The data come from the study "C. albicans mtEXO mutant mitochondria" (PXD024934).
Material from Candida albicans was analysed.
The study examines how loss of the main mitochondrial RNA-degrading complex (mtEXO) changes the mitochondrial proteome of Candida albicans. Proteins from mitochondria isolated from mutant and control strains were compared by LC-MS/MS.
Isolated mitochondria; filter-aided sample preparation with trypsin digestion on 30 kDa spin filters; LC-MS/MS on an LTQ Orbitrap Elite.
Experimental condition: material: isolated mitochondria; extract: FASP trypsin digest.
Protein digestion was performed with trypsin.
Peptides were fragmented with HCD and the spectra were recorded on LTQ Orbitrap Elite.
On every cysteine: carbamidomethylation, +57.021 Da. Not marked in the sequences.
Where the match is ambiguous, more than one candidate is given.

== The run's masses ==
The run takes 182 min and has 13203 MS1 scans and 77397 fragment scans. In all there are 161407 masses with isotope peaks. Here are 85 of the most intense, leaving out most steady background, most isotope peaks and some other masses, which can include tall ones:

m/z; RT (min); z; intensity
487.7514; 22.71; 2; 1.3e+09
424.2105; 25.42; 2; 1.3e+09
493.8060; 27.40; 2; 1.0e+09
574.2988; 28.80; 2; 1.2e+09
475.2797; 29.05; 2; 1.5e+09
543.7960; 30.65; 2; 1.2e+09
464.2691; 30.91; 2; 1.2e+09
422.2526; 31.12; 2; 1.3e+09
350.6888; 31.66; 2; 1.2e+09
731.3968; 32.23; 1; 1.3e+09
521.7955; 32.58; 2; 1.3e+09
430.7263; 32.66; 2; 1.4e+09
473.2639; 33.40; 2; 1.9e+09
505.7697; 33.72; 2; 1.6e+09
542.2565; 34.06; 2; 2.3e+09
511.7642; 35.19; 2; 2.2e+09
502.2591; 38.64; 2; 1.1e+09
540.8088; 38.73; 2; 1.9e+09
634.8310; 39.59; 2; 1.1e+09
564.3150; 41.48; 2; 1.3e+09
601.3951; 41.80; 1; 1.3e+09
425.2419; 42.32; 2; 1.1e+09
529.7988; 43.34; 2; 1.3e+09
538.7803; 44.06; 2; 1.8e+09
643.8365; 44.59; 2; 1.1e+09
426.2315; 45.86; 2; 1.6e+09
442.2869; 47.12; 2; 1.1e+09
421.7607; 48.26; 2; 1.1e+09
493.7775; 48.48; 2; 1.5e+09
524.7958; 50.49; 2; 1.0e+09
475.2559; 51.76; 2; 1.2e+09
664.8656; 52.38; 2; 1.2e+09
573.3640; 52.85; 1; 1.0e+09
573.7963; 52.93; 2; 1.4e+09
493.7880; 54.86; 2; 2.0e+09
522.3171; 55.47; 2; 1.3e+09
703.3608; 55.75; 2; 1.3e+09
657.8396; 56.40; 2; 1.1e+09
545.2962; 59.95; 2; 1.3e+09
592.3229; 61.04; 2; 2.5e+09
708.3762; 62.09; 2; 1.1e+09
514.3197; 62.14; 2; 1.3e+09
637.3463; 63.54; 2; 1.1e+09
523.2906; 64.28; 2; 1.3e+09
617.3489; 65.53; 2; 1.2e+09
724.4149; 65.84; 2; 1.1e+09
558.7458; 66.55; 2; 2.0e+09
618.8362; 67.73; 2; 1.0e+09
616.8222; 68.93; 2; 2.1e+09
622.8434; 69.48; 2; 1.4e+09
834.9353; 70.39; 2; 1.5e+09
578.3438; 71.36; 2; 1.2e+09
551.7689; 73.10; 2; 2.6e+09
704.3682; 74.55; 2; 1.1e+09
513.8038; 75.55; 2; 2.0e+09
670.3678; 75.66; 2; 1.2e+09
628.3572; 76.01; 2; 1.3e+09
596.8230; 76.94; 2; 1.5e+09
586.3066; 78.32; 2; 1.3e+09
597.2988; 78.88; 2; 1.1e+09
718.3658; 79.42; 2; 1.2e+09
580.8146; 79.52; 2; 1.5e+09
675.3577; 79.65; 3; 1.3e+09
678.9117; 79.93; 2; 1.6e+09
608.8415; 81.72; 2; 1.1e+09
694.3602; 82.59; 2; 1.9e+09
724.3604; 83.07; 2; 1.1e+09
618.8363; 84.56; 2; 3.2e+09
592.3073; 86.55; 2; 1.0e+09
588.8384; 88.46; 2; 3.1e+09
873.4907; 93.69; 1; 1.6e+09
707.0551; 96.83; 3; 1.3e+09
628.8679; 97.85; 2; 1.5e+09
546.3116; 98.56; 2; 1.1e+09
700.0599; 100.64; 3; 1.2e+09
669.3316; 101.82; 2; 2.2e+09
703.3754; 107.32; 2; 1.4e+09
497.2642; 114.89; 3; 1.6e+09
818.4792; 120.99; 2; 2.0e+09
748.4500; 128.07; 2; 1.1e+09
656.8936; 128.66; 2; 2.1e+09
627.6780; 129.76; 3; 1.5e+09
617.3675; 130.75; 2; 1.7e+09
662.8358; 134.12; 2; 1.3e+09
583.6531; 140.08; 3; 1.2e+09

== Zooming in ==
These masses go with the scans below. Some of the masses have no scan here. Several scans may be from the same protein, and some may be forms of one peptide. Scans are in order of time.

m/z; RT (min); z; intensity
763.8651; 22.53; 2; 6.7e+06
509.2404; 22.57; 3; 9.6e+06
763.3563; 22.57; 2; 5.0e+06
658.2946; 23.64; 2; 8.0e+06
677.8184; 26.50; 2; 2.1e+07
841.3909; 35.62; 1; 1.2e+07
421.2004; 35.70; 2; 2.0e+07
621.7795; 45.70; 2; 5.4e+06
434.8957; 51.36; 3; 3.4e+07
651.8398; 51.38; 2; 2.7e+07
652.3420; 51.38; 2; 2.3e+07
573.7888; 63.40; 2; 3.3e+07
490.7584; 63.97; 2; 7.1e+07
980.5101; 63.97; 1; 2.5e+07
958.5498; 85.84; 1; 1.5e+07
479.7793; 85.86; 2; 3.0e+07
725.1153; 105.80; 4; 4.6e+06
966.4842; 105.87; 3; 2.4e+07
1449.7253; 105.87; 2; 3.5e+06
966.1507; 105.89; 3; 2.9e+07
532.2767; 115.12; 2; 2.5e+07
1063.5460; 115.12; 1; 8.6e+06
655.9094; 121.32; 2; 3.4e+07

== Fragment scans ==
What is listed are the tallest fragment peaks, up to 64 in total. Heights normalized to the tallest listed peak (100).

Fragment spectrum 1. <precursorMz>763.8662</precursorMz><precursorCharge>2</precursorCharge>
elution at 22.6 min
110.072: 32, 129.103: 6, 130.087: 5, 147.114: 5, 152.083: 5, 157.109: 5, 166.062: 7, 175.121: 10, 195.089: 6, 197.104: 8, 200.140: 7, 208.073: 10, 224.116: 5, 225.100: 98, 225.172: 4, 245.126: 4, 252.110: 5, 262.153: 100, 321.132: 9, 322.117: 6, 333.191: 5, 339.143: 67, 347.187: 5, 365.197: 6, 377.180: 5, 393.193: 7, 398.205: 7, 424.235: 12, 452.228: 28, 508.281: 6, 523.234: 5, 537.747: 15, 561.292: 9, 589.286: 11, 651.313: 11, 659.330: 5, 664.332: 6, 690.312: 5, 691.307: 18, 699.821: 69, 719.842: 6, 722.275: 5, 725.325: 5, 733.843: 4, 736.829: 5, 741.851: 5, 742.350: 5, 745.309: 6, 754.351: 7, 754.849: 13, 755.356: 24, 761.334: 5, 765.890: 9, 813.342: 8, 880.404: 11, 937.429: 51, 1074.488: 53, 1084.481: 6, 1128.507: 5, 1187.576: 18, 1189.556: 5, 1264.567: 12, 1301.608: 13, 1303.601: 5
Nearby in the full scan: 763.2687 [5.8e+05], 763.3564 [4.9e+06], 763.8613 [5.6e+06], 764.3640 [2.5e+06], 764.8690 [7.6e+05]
Interpretation: SHNIHGDTSSLDSR with an M+1 precursor
Posterior probability: 0.90
Fragment assignments: y1 = 175.121, y2 = 262.153, y3 = 377.180, y6 = 664.332, y8 = 880.404, y9 = 937.429, y10 = 1074.488, y10++ = 537.747, y11 = 1187.576, y12 = 1301.608, y12++ = 651.313, y13++ = 719.842, b2 = 225.100, b3 = 339.143, b4 = 452.228, b5 = 589.286, b7 = 761.334, b12 = 1264.567, y1-H2O = 157.109, y2-NH3 = 245.126, b3-H2O = 321.132, b3-NH3 = 322.117, a2 = 197.104, a4 = 424.235, a5 = 561.292, p-H2O++ = 754.351, p-NH3++ = 754.849, HG internal = 195.089, HN-CO internal = 224.116, HN internal = 252.110, HNI internal = 365.197, imm. H = 110.072, p-NH3++ isotope = 755.356

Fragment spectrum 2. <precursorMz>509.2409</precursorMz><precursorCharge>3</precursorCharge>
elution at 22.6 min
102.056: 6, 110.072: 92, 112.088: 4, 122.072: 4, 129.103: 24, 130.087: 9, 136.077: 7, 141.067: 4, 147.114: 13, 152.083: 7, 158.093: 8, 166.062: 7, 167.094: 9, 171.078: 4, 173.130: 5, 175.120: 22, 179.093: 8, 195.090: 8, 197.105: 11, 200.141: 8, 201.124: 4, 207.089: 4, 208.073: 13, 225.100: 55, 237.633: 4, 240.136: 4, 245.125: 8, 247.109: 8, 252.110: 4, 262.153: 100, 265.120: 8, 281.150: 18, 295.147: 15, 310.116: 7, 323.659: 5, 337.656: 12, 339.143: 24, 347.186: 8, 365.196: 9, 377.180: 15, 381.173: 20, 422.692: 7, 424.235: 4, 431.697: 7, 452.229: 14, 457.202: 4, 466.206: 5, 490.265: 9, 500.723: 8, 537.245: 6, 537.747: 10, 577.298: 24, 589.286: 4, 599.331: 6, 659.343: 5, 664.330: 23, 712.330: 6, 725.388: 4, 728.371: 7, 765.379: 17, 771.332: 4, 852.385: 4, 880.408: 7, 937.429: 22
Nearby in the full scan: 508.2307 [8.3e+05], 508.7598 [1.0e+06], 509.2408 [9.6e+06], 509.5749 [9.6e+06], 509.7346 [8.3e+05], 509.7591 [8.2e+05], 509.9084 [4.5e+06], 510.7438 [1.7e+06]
Interpretation: SHNIHGDTSSLDSR
Posterior probability: 0.99
Fragment assignments: y1 = 175.120, y2 = 262.153, y3 = 377.180, y4 = 490.265, y5 = 577.298, y6 = 664.330, y7 = 765.379, y8 = 880.408, y9 = 937.429, y10++ = 537.747, b2 = 225.100, b3 = 339.143, b4 = 452.229, b5 = 589.286, b5++ = 295.147, b6++ = 323.659, b7++ = 381.173, b8++ = 431.697, y1-NH3 = 158.093, y2-NH3 = 245.125, b2-H2O = 207.089, b8-H2O++ = 422.692, b9-H2O++ = 466.206, a2 = 197.105, a4 = 424.235, HG-CO internal = 167.094, SL-CO internal = 173.130, HG internal = 195.090, SL internal = 201.124, HN internal = 252.110, HGD internal = 310.116, HNI internal = 365.196, imm. H = 110.072, imm. R-NH3 = 112.088

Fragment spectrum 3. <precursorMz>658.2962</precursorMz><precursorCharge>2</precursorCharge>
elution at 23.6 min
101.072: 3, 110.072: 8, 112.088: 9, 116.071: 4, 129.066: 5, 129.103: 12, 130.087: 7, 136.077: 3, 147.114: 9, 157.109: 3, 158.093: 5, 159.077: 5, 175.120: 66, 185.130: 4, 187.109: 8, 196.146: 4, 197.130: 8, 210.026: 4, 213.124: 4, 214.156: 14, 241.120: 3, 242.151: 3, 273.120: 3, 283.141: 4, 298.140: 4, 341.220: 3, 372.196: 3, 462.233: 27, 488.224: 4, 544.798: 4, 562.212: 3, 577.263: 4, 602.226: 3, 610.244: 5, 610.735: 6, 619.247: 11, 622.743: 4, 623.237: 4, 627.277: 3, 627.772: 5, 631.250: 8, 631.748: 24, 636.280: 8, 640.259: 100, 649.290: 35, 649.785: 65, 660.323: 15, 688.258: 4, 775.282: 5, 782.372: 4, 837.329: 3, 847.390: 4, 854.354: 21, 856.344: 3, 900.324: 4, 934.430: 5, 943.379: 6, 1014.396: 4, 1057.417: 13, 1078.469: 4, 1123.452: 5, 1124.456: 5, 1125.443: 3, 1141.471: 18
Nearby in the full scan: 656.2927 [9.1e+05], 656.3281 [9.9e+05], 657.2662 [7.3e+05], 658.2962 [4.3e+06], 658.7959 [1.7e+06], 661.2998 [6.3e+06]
Interpretation: no peptide assigned

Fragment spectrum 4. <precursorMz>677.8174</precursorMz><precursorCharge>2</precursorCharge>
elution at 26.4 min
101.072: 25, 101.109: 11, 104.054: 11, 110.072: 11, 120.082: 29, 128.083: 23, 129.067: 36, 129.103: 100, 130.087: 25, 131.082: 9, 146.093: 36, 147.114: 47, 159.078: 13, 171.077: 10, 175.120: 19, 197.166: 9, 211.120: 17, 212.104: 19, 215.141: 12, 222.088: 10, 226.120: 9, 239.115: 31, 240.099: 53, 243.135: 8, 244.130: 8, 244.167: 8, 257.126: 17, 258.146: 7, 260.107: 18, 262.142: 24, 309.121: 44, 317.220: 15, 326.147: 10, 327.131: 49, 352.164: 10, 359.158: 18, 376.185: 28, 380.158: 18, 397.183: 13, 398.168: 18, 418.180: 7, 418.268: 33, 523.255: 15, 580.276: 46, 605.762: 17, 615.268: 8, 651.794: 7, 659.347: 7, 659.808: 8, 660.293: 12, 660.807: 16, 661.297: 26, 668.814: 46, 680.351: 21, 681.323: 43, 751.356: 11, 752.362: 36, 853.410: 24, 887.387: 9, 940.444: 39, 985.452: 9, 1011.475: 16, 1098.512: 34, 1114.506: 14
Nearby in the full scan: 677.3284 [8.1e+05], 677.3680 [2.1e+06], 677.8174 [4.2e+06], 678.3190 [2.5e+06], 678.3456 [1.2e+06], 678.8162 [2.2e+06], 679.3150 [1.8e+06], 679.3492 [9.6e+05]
Interpretation: QQSASTATGFNDK
Posterior probability: 0.99
Fragment assignments: y1 = 147.114, y2 = 262.142, y3 = 376.185, y4 = 523.255, y5 = 580.276, y6 = 681.323, y7 = 752.362, y8 = 853.410, y9 = 940.444, y10 = 1011.475, y11 = 1098.512, b2 = 257.126, y1-H2O = 129.103, y1-NH3 = 130.087, y2-H2O = 244.130, y3-NH3 = 359.158, b2-H2O = 239.115, b2-NH3 = 240.099, b3-H2O = 326.147, b3-NH3 = 327.131, b4-H2O = 397.183, b4-NH3 = 398.168, a1 = 101.072, p-H2O++ = 668.814, SA-CO internal = 131.082, SA internal = 159.078, imm. K = 101.109, imm. F = 120.082

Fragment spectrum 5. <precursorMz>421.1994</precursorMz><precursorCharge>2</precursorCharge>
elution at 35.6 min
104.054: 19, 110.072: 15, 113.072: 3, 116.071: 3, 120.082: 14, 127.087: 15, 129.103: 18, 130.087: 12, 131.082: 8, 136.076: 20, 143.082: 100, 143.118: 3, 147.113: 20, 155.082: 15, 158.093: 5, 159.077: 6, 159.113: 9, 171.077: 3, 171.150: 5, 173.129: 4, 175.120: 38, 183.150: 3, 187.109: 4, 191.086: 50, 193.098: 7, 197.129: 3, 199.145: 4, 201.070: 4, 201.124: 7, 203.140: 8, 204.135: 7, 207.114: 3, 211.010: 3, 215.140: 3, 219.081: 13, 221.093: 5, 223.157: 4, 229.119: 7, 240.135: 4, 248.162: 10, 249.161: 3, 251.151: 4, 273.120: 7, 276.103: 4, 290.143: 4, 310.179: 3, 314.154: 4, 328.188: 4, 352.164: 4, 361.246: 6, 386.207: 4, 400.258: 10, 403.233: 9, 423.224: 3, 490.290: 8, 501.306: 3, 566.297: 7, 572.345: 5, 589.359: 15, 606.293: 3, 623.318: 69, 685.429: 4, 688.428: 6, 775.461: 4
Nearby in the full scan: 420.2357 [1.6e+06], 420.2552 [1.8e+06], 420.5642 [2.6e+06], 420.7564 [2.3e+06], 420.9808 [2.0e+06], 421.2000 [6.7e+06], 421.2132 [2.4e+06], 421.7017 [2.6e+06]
Interpretation: SMGYIDR
Posterior probability: 0.99
Fragment assignments: y1 = 175.120, y3 = 403.233, y4 = 566.297, y5 = 623.318, b2 = 219.081, b3 = 276.103, y1-NH3 = 158.093, y2-NH3 = 273.120, y3-NH3 = 386.207, y5-NH3 = 606.293, b2-H2O = 201.070, a2 = 191.086, imm. M = 104.054, imm. Y = 136.076
Further peaks fit a co-eluting peptide: GPLATPVGK (2+, m/z 420.26): y1 = 147.113, b2 = 155.082, y2 = 204.135, y4 = 400.258, y5 = 501.306, y6 = 572.345, y7 = 685.429

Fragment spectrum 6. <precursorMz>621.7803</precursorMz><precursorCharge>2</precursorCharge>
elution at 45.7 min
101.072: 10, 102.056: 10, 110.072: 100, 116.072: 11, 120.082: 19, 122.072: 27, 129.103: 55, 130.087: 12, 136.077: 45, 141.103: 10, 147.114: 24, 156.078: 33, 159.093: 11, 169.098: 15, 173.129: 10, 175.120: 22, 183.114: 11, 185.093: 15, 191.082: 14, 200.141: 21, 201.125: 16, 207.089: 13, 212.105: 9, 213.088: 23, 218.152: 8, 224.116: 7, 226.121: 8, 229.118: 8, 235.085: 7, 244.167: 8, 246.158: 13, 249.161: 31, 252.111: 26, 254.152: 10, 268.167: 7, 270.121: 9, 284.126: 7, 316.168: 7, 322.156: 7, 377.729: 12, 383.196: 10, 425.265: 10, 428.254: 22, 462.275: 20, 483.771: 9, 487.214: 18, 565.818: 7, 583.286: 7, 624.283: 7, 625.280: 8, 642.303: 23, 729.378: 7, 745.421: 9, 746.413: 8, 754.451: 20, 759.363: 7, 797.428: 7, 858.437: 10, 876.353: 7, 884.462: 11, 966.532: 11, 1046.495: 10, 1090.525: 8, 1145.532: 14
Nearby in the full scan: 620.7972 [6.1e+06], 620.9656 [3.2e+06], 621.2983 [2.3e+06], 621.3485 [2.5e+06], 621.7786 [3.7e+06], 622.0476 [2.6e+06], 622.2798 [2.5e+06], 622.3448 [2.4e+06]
Interpretation: YWHNPGAFNH
Posterior probability: 0.45
Fragment assignments: y1 = 156.078, y2 = 270.121, y6 = 642.303, b3 = 487.214, y2-H2O = 252.111, y6-NH3 = 625.280, a2 = 322.156, PGA internal = 226.121, imm. H = 110.072, imm. F = 120.082, imm. Y = 136.077, imm. W = 159.093

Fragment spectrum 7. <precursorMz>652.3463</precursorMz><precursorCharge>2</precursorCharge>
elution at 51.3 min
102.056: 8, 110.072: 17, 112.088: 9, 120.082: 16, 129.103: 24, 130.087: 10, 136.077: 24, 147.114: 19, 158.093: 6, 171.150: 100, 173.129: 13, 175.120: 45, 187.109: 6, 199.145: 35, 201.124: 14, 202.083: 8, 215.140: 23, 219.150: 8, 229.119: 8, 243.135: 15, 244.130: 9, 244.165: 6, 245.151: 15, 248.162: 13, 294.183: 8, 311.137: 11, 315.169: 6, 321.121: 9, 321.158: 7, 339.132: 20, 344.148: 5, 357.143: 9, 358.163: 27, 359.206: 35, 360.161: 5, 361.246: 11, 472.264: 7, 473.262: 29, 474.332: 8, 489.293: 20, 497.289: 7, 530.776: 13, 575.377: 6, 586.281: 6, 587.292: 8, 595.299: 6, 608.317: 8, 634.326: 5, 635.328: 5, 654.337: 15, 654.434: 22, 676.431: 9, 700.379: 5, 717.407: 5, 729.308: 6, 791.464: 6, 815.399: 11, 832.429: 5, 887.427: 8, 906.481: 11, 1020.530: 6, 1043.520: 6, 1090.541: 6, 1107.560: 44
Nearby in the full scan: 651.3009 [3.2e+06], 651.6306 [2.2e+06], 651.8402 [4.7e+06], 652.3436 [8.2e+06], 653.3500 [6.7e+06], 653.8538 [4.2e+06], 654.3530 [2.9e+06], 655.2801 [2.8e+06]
Interpretation: LEDIDLDTGRR with an M+1 precursor
Posterior probability: 0.90
Fragment assignments: y1 = 175.120, y4 = 489.293, y6 = 717.407, y6++ = 359.206, y7 = 832.429, y8++ = 473.262, y9++ = 530.776, y10++ = 595.299, b2 = 243.135, b3 = 358.163, b5 = 586.281, y1-NH3 = 158.093, y4-NH3 = 472.264, y5-NH3 = 587.292, y6-NH3 = 700.379, y7-NH3 = 815.399, y9-NH3 = 1043.520, a2 = 215.140, DID internal = 344.148, imm. E = 102.056, imm. R-NH3 = 112.088

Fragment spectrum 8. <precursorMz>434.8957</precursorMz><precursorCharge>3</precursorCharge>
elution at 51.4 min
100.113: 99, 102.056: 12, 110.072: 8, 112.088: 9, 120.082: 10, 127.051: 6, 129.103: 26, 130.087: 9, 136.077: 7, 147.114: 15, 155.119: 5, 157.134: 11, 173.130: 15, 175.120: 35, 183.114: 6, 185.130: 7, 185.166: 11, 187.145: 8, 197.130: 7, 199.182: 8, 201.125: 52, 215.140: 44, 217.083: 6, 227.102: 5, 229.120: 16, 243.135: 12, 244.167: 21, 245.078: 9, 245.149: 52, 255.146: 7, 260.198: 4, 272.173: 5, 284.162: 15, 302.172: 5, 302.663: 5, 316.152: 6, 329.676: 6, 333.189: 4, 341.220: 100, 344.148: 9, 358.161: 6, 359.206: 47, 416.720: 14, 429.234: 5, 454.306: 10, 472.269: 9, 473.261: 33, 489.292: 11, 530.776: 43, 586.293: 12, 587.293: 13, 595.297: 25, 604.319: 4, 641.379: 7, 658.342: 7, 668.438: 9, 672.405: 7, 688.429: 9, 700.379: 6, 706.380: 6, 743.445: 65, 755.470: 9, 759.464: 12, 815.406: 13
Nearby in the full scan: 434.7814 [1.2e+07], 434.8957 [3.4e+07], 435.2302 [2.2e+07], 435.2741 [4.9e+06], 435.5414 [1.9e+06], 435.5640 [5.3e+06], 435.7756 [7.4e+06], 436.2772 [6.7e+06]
Interpretation: LEDIDLDTGRR
Posterior probability: 0.99
Fragment assignments: y1 = 175.120, y4 = 489.292, y4++ = 245.149, y5 = 604.319, y5++ = 302.663, y6++ = 359.206, y7++ = 416.720, y8++ = 473.261, y9++ = 530.776, y10++ = 595.297, b2 = 243.135, b3 = 358.161, y4-NH3 = 472.269, y5-NH3 = 587.293, y6-NH3 = 700.379, y7-NH3 = 815.406, y10-H2O++ = 586.293, a2 = 215.140, DID internal = 344.148, imm. E = 102.056, imm. R-NH3 = 112.088

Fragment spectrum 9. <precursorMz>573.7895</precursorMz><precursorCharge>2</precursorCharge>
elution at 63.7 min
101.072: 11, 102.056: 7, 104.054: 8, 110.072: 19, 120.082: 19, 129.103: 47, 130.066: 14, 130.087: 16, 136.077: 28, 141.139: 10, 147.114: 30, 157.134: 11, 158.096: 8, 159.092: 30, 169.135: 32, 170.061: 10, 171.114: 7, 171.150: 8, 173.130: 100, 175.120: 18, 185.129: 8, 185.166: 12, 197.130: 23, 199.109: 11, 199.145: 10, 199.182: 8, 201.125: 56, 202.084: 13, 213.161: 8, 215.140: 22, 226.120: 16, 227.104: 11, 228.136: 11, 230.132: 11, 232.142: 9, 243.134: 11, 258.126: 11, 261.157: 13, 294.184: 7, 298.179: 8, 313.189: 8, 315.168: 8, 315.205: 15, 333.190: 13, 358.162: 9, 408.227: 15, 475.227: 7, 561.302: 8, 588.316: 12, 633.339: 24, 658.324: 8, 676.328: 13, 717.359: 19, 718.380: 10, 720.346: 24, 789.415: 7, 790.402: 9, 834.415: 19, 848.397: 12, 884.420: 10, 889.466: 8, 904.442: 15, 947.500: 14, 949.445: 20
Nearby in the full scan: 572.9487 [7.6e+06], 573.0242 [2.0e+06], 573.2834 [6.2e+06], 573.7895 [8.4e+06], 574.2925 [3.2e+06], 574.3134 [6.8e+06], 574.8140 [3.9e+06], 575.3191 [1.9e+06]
Compared with scan 8, the neutral mass is about 156.10 Da lighter. The peaks in common include that scan's b2, b3 and y1. Moved by the same mass: scan 8's y4 to 333.190 (y3 here).
Interpretation: LEDIDLDTGR
Posterior probability: 0.90
Fragment assignments: y1 = 175.120, y2 = 232.142, y3 = 333.190, y5 = 561.302, y6 = 676.328, y7 = 789.415, y8 = 904.442, b2 = 243.134, b3 = 358.162, y1-NH3 = 158.096, y6-H2O = 658.324, a2 = 215.140, imm. E = 102.056

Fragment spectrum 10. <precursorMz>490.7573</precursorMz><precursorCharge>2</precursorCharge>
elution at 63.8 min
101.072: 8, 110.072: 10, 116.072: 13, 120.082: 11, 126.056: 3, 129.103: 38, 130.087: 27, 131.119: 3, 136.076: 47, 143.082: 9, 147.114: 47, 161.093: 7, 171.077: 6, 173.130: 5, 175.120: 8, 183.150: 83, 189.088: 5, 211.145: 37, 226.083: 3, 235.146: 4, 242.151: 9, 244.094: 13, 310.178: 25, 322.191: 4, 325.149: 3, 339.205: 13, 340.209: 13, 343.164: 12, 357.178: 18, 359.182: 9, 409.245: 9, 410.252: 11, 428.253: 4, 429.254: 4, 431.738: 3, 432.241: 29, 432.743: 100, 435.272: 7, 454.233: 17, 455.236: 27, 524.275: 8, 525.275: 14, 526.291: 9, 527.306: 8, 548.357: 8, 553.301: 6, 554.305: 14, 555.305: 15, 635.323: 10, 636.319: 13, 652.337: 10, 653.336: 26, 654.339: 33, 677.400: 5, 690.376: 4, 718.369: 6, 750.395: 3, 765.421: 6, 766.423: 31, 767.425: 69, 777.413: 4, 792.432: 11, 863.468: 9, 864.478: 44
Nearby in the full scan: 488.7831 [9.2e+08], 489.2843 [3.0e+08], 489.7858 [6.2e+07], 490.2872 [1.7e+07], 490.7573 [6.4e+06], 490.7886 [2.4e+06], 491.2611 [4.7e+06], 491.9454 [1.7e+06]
Interpretation: STDEIIFR
Posterior probability: 0.90
Fragment assignments: y1 = 175.120, y2 = 322.191, y3 = 435.272, y4 = 548.357, y5 = 677.400, y5++ = 339.205, y6 = 792.432, b2 = 189.088, b2-H2O = 171.077, a2 = 161.093, imm. F = 120.082

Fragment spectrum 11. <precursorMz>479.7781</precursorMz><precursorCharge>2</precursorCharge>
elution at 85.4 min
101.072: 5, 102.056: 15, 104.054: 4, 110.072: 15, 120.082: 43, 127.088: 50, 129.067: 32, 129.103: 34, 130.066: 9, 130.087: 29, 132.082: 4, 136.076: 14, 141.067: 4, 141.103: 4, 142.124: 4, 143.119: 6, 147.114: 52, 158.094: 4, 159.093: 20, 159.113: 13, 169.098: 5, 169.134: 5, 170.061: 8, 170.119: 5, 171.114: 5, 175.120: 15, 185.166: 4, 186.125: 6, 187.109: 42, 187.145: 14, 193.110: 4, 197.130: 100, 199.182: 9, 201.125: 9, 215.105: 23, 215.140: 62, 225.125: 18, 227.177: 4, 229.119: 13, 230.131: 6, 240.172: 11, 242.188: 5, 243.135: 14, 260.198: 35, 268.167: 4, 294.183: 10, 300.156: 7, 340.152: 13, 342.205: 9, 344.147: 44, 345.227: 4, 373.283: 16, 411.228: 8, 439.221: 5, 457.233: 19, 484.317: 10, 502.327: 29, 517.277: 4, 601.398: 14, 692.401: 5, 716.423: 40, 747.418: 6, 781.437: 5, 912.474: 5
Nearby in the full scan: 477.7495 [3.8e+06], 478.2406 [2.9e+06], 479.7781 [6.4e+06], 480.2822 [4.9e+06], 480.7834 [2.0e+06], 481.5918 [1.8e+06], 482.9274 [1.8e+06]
Interpretation: EIDVELLK
Posterior probability: 0.99
Fragment assignments: y1 = 147.114, y2 = 260.198, y3 = 373.283, y4 = 502.327, y5 = 601.398, y6 = 716.423, b2 = 243.135, b4 = 457.233, y1-H2O = 129.103, y1-NH3 = 130.087, y2-H2O = 242.188, y4-H2O = 484.317, b2-H2O = 225.125, b3-H2O = 340.152, b4-H2O = 439.221, a1 = 102.056, a2 = 215.140, VEL internal = 342.205, DVE internal = 344.147

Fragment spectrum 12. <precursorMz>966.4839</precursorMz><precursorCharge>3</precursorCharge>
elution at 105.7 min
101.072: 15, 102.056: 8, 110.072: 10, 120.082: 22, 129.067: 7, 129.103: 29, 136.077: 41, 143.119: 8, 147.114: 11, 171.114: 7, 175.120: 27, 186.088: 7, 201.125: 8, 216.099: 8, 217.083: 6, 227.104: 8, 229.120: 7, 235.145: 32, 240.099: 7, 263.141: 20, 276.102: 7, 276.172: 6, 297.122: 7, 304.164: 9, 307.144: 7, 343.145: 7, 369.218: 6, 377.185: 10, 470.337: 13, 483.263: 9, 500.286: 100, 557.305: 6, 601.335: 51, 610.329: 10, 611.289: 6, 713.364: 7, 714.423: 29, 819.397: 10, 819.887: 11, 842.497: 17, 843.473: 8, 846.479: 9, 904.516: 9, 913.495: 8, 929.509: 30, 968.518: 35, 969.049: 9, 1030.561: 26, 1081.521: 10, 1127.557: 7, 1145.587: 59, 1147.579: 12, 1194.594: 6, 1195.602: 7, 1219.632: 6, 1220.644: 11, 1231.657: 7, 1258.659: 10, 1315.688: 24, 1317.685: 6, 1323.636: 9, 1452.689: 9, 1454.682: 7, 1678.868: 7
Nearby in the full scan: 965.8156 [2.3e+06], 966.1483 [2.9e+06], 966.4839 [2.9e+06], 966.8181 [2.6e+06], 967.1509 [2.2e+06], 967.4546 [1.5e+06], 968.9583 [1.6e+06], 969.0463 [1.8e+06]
Interpretation: VYNSFKPMNLEEQGIDTSQLTPVER with an M+2 precursor
Posterior probability: 0.98
Fragment assignments: y1 = 175.120, y2 = 304.164, y4 = 500.286, y5 = 601.335, y6 = 714.423, y8 = 929.509, y9 = 1030.561, y10 = 1145.587, y11 = 1258.659, y12 = 1315.688, b2 = 263.141, b3 = 377.185, b5 = 611.289, b9 = 1081.521, b10 = 1194.594, b11 = 1323.636, b12 = 1452.689, b14++ = 819.397, y4-NH3 = 483.263, a2 = 235.145, GI-CO internal = 143.119, GI internal = 171.114, QG internal = 186.088, ID-CO internal = 201.125, SQ internal = 216.099, DT internal = 217.083, ID internal = 229.120, FK internal = 276.172, PMN internal = 343.145, imm. Q = 101.072, imm. E = 102.056, imm. F = 120.082, imm. Y = 136.077, b10 isotope = 1195.602

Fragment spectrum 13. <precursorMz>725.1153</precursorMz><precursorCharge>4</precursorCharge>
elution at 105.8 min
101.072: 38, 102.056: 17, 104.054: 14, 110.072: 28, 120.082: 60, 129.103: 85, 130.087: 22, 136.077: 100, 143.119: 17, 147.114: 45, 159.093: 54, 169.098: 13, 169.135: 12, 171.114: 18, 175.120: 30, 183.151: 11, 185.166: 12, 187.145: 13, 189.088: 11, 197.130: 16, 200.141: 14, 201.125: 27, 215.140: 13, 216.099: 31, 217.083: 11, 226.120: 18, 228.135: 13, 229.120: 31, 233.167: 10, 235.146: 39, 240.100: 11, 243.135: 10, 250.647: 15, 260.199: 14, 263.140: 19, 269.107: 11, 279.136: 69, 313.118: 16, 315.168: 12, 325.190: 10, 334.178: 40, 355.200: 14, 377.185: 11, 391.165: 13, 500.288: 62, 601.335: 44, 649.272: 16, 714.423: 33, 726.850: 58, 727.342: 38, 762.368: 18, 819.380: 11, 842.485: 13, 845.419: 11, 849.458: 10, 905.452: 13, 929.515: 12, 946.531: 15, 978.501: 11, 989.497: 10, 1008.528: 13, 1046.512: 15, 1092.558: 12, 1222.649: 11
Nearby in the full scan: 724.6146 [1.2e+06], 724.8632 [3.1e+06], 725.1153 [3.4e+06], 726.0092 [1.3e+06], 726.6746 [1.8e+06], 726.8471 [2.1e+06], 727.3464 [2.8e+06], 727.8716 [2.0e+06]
Interpretation: VYNSFKPMNLEEQGIDTSQLTPVER with an M+2 precursor
Posterior probability: 0.90
Fragment assignments: y1 = 175.120, y4 = 500.288, y4++ = 250.647, y5 = 601.335, y6 = 714.423, y7 = 842.485, y8 = 929.515, b2 = 263.140, b3 = 377.185, b12++ = 726.850, b14++ = 819.380, a2 = 235.146, imm. Q = 101.072, imm. E = 102.056, imm. M = 104.054, imm. F = 120.082, imm. Y = 136.077

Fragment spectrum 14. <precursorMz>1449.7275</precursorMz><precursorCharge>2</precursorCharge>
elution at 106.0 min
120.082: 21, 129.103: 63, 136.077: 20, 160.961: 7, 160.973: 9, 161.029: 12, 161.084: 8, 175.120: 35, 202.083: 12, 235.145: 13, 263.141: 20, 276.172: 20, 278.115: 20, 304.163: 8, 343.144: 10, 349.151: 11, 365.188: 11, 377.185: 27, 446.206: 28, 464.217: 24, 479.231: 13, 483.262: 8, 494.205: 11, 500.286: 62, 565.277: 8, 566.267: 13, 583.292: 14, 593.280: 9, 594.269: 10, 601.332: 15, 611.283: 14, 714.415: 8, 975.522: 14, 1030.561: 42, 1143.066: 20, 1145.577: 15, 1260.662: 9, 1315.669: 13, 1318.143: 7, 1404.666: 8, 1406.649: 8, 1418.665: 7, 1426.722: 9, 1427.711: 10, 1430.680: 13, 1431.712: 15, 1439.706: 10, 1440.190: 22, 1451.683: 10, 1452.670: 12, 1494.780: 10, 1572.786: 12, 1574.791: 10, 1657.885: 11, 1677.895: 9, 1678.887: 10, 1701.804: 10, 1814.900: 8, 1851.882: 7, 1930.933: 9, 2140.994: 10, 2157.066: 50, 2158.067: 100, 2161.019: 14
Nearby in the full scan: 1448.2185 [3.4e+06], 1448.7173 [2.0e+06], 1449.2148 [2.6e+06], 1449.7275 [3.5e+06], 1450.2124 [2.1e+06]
Interpretation: VYNSFKPMNLEEQGIDTSQLTPVER with an M+3 precursor
Posterior probability: 0.99
Fragment assignments: y1 = 175.120, y2 = 304.163, y4 = 500.286, y5 = 601.332, y6 = 714.415, y9 = 1030.561, y10 = 1145.577, y12 = 1315.669, y14 = 1572.786, y15 = 1701.804, y16 = 1814.900, y19 = 2157.066, y20++ = 1143.066, b2 = 263.141, b3 = 377.185, b4 = 464.217, b5 = 611.283, b12 = 1452.670, y4-NH3 = 483.262, y13-NH3 = 1426.722, b4-H2O = 446.206, b5-H2O = 593.280, a2 = 235.145, a5 = 583.292, p-NH3++ = 1439.706, NS internal = 202.083, FK internal = 276.172, YN internal = 278.115, PMN internal = 343.144, NSF internal = 349.151, imm. F = 120.082, imm. Y = 136.077, y19 isotope = 2158.067

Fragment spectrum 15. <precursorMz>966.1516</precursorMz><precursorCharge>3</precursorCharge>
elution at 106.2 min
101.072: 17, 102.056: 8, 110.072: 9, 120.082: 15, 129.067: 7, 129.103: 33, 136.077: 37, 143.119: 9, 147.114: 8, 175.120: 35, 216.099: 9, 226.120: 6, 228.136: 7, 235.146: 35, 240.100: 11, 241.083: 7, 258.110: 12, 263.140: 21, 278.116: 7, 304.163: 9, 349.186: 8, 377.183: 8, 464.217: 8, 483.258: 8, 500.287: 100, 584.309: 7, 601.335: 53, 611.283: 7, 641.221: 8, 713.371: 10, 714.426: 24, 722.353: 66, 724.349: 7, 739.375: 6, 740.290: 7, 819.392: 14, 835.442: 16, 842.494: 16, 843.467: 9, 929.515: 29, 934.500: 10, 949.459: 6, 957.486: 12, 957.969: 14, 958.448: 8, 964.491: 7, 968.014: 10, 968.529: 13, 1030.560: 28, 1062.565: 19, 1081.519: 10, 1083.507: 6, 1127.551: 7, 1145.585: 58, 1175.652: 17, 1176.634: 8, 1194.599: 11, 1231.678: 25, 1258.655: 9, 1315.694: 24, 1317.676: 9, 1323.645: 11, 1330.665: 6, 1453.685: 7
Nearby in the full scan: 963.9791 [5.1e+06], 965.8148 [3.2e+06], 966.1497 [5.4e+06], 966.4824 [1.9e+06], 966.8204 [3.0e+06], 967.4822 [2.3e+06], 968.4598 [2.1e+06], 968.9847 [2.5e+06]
Interpretation: VYNSFKPMNLEEQGIDTSQLTPVER with an M+1 precursor
Posterior probability: 0.99
Fragment assignments: y1 = 175.120, y2 = 304.163, y4 = 500.287, y5 = 601.335, y6 = 714.426, y8 = 929.515, y9 = 1030.560, y10 = 1145.585, y12 = 1315.694, b2 = 263.140, b3 = 377.183, b4 = 464.217, b5 = 611.283, b6 = 739.375, b9 = 1081.519, b10 = 1194.599, b11 = 1323.645, b14++ = 819.392, y4-NH3 = 483.258, y5-NH3 = 584.309, y13-H2O++ = 713.371, b6-NH3 = 722.353, b8-H2O = 949.459, a2 = 235.146, a3 = 349.186, SQ internal = 216.099, NL internal = 228.136, EQ-H2O internal = 240.100, EQ internal = 258.110, YN internal = 278.116, imm. Q = 101.072, imm. E = 102.056, imm. F = 120.082, imm. Y = 136.077

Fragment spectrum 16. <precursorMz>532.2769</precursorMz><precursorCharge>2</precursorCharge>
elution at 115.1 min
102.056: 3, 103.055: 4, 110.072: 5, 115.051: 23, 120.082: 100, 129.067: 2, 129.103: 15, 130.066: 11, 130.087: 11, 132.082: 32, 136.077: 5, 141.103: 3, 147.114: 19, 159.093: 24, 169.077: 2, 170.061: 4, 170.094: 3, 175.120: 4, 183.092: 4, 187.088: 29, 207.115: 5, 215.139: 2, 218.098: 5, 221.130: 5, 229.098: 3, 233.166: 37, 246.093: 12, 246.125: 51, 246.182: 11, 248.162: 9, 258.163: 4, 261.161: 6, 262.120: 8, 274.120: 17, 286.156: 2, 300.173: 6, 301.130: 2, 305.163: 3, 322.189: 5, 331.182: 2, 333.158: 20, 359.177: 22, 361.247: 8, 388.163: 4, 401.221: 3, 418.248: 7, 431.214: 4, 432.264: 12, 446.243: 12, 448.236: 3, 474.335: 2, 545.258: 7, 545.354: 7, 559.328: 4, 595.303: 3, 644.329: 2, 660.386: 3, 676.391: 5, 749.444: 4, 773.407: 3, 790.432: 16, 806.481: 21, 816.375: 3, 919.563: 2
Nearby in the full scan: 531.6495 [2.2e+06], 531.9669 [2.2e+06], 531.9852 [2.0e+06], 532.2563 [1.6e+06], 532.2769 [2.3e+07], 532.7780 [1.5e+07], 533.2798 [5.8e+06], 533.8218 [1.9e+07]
Interpretation: SWNMLWVK
Posterior probability: 0.99
Fragment assignments: y1 = 147.114, y2 = 246.182, y3 = 432.264, y4 = 545.354, y5 = 676.391, y6 = 790.432, b2 = 274.120, b3 = 388.163, y1-H2O = 129.103, y1-NH3 = 130.087, y6-NH3 = 773.407, a2 = 246.125, NML internal = 359.177, MLW internal = 431.214, WNML internal = 545.258, imm. W = 159.093

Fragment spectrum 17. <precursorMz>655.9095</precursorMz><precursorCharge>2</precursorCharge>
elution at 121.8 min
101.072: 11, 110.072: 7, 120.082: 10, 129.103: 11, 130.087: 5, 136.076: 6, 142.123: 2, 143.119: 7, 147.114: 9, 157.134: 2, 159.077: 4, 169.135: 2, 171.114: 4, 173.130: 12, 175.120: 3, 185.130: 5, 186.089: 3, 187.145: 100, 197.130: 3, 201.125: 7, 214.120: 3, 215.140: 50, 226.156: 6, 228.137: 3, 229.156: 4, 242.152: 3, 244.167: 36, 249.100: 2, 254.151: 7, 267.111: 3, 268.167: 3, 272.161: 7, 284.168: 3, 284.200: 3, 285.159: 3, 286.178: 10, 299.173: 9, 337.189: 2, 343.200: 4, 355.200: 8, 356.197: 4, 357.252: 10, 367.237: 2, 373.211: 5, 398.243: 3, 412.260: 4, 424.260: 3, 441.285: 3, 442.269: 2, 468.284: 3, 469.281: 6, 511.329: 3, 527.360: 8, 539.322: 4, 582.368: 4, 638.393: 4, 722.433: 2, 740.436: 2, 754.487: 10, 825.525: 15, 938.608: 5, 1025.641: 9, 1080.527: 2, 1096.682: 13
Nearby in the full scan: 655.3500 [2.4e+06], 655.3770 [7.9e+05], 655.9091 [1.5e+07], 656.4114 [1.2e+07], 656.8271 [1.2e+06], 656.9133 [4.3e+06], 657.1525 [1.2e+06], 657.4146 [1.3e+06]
Interpretation: TLASLAVQGLLPK
Posterior probability: 0.99
Fragment assignments: y1 = 147.114, y2 = 244.167, y3 = 357.252, y5 = 527.360, y7 = 754.487, y8 = 825.525, y9 = 938.608, y10 = 1025.641, y11 = 1096.682, b2 = 215.140, b3 = 286.178, b4 = 373.211, y1-H2O = 129.103, y1-NH3 = 130.087, y2-H2O = 226.156, b2-H2O = 197.130, b3-H2O = 268.167, b4-H2O = 355.200, b5-H2O = 468.284, b6-H2O = 539.322, b7-H2O = 638.393, a2 = 187.145, AV-CO internal = 143.119, LA-CO internal = 157.134, AS internal = 159.077, AV internal = 171.114, SL-CO internal = 173.130, LA internal = 185.130, QG internal = 186.089, SL internal = 201.125, VQ internal = 228.137, LAS-H2O internal = 254.151, LAS internal = 272.161, LAV internal = 284.200, VQG internal = 285.159, AVQ internal = 299.173, ASLA internal = 343.200, AVQG internal = 356.197, VQGL internal = 398.243, LAVQ internal = 412.260, imm. Q = 101.072

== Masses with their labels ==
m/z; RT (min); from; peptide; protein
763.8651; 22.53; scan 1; SHNIHGDTSSLDSR with an M+1 precursor; GAP4
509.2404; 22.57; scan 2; SHNIHGDTSSLDSR; GAP4
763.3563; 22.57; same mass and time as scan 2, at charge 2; SHNIHGDTSSLDSR; GAP4
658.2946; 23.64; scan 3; unassigned; -
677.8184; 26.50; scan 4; QQSASTATGFNDK; GAP4
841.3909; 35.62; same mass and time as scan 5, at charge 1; SMGYIDR; GAP4
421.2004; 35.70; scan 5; SMGYIDR; GAP4
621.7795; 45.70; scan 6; YWHNPGAFNH (only a guess); GAP4, if the peptide is right
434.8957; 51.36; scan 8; LEDIDLDTGRR; GAP4
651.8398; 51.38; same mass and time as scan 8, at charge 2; LEDIDLDTGRR; GAP4
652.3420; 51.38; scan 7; LEDIDLDTGRR with an M+1 precursor; GAP4
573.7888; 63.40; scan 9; LEDIDLDTGR; GAP4
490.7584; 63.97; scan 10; STDEIIFR; GAP4
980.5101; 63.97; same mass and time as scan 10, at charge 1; STDEIIFR; GAP4
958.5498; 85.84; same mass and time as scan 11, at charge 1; EIDVELLK; GAP4
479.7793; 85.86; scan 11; EIDVELLK; GAP4
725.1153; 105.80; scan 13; VYNSFKPMNLEEQGIDTSQLTPVER with an M+2 precursor; GAP4
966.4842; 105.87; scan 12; VYNSFKPMNLEEQGIDTSQLTPVER with an M+2 precursor; GAP4
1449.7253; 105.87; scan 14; VYNSFKPMNLEEQGIDTSQLTPVER with an M+3 precursor; GAP4
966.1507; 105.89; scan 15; VYNSFKPMNLEEQGIDTSQLTPVER with an M+1 precursor; GAP4
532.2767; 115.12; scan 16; SWNMLWVK; GAP4
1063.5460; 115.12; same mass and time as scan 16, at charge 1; SWNMLWVK; GAP4
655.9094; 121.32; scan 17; TLASLAVQGLLPK; GAP4

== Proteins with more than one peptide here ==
- Scans 1, 2, 4, 5, 7, 8, 9, 10, 11, 12, 13, 14, 15, 16 and 17: 10 peptides of S-adenosylmethionine permease GAP4 (GAP4, Q59WB3). These scans cover residues 11-23, 36-49, 65-89, 404-423, 488-495 and 557-583 of its 607 residues. Scan 6 may belong here too.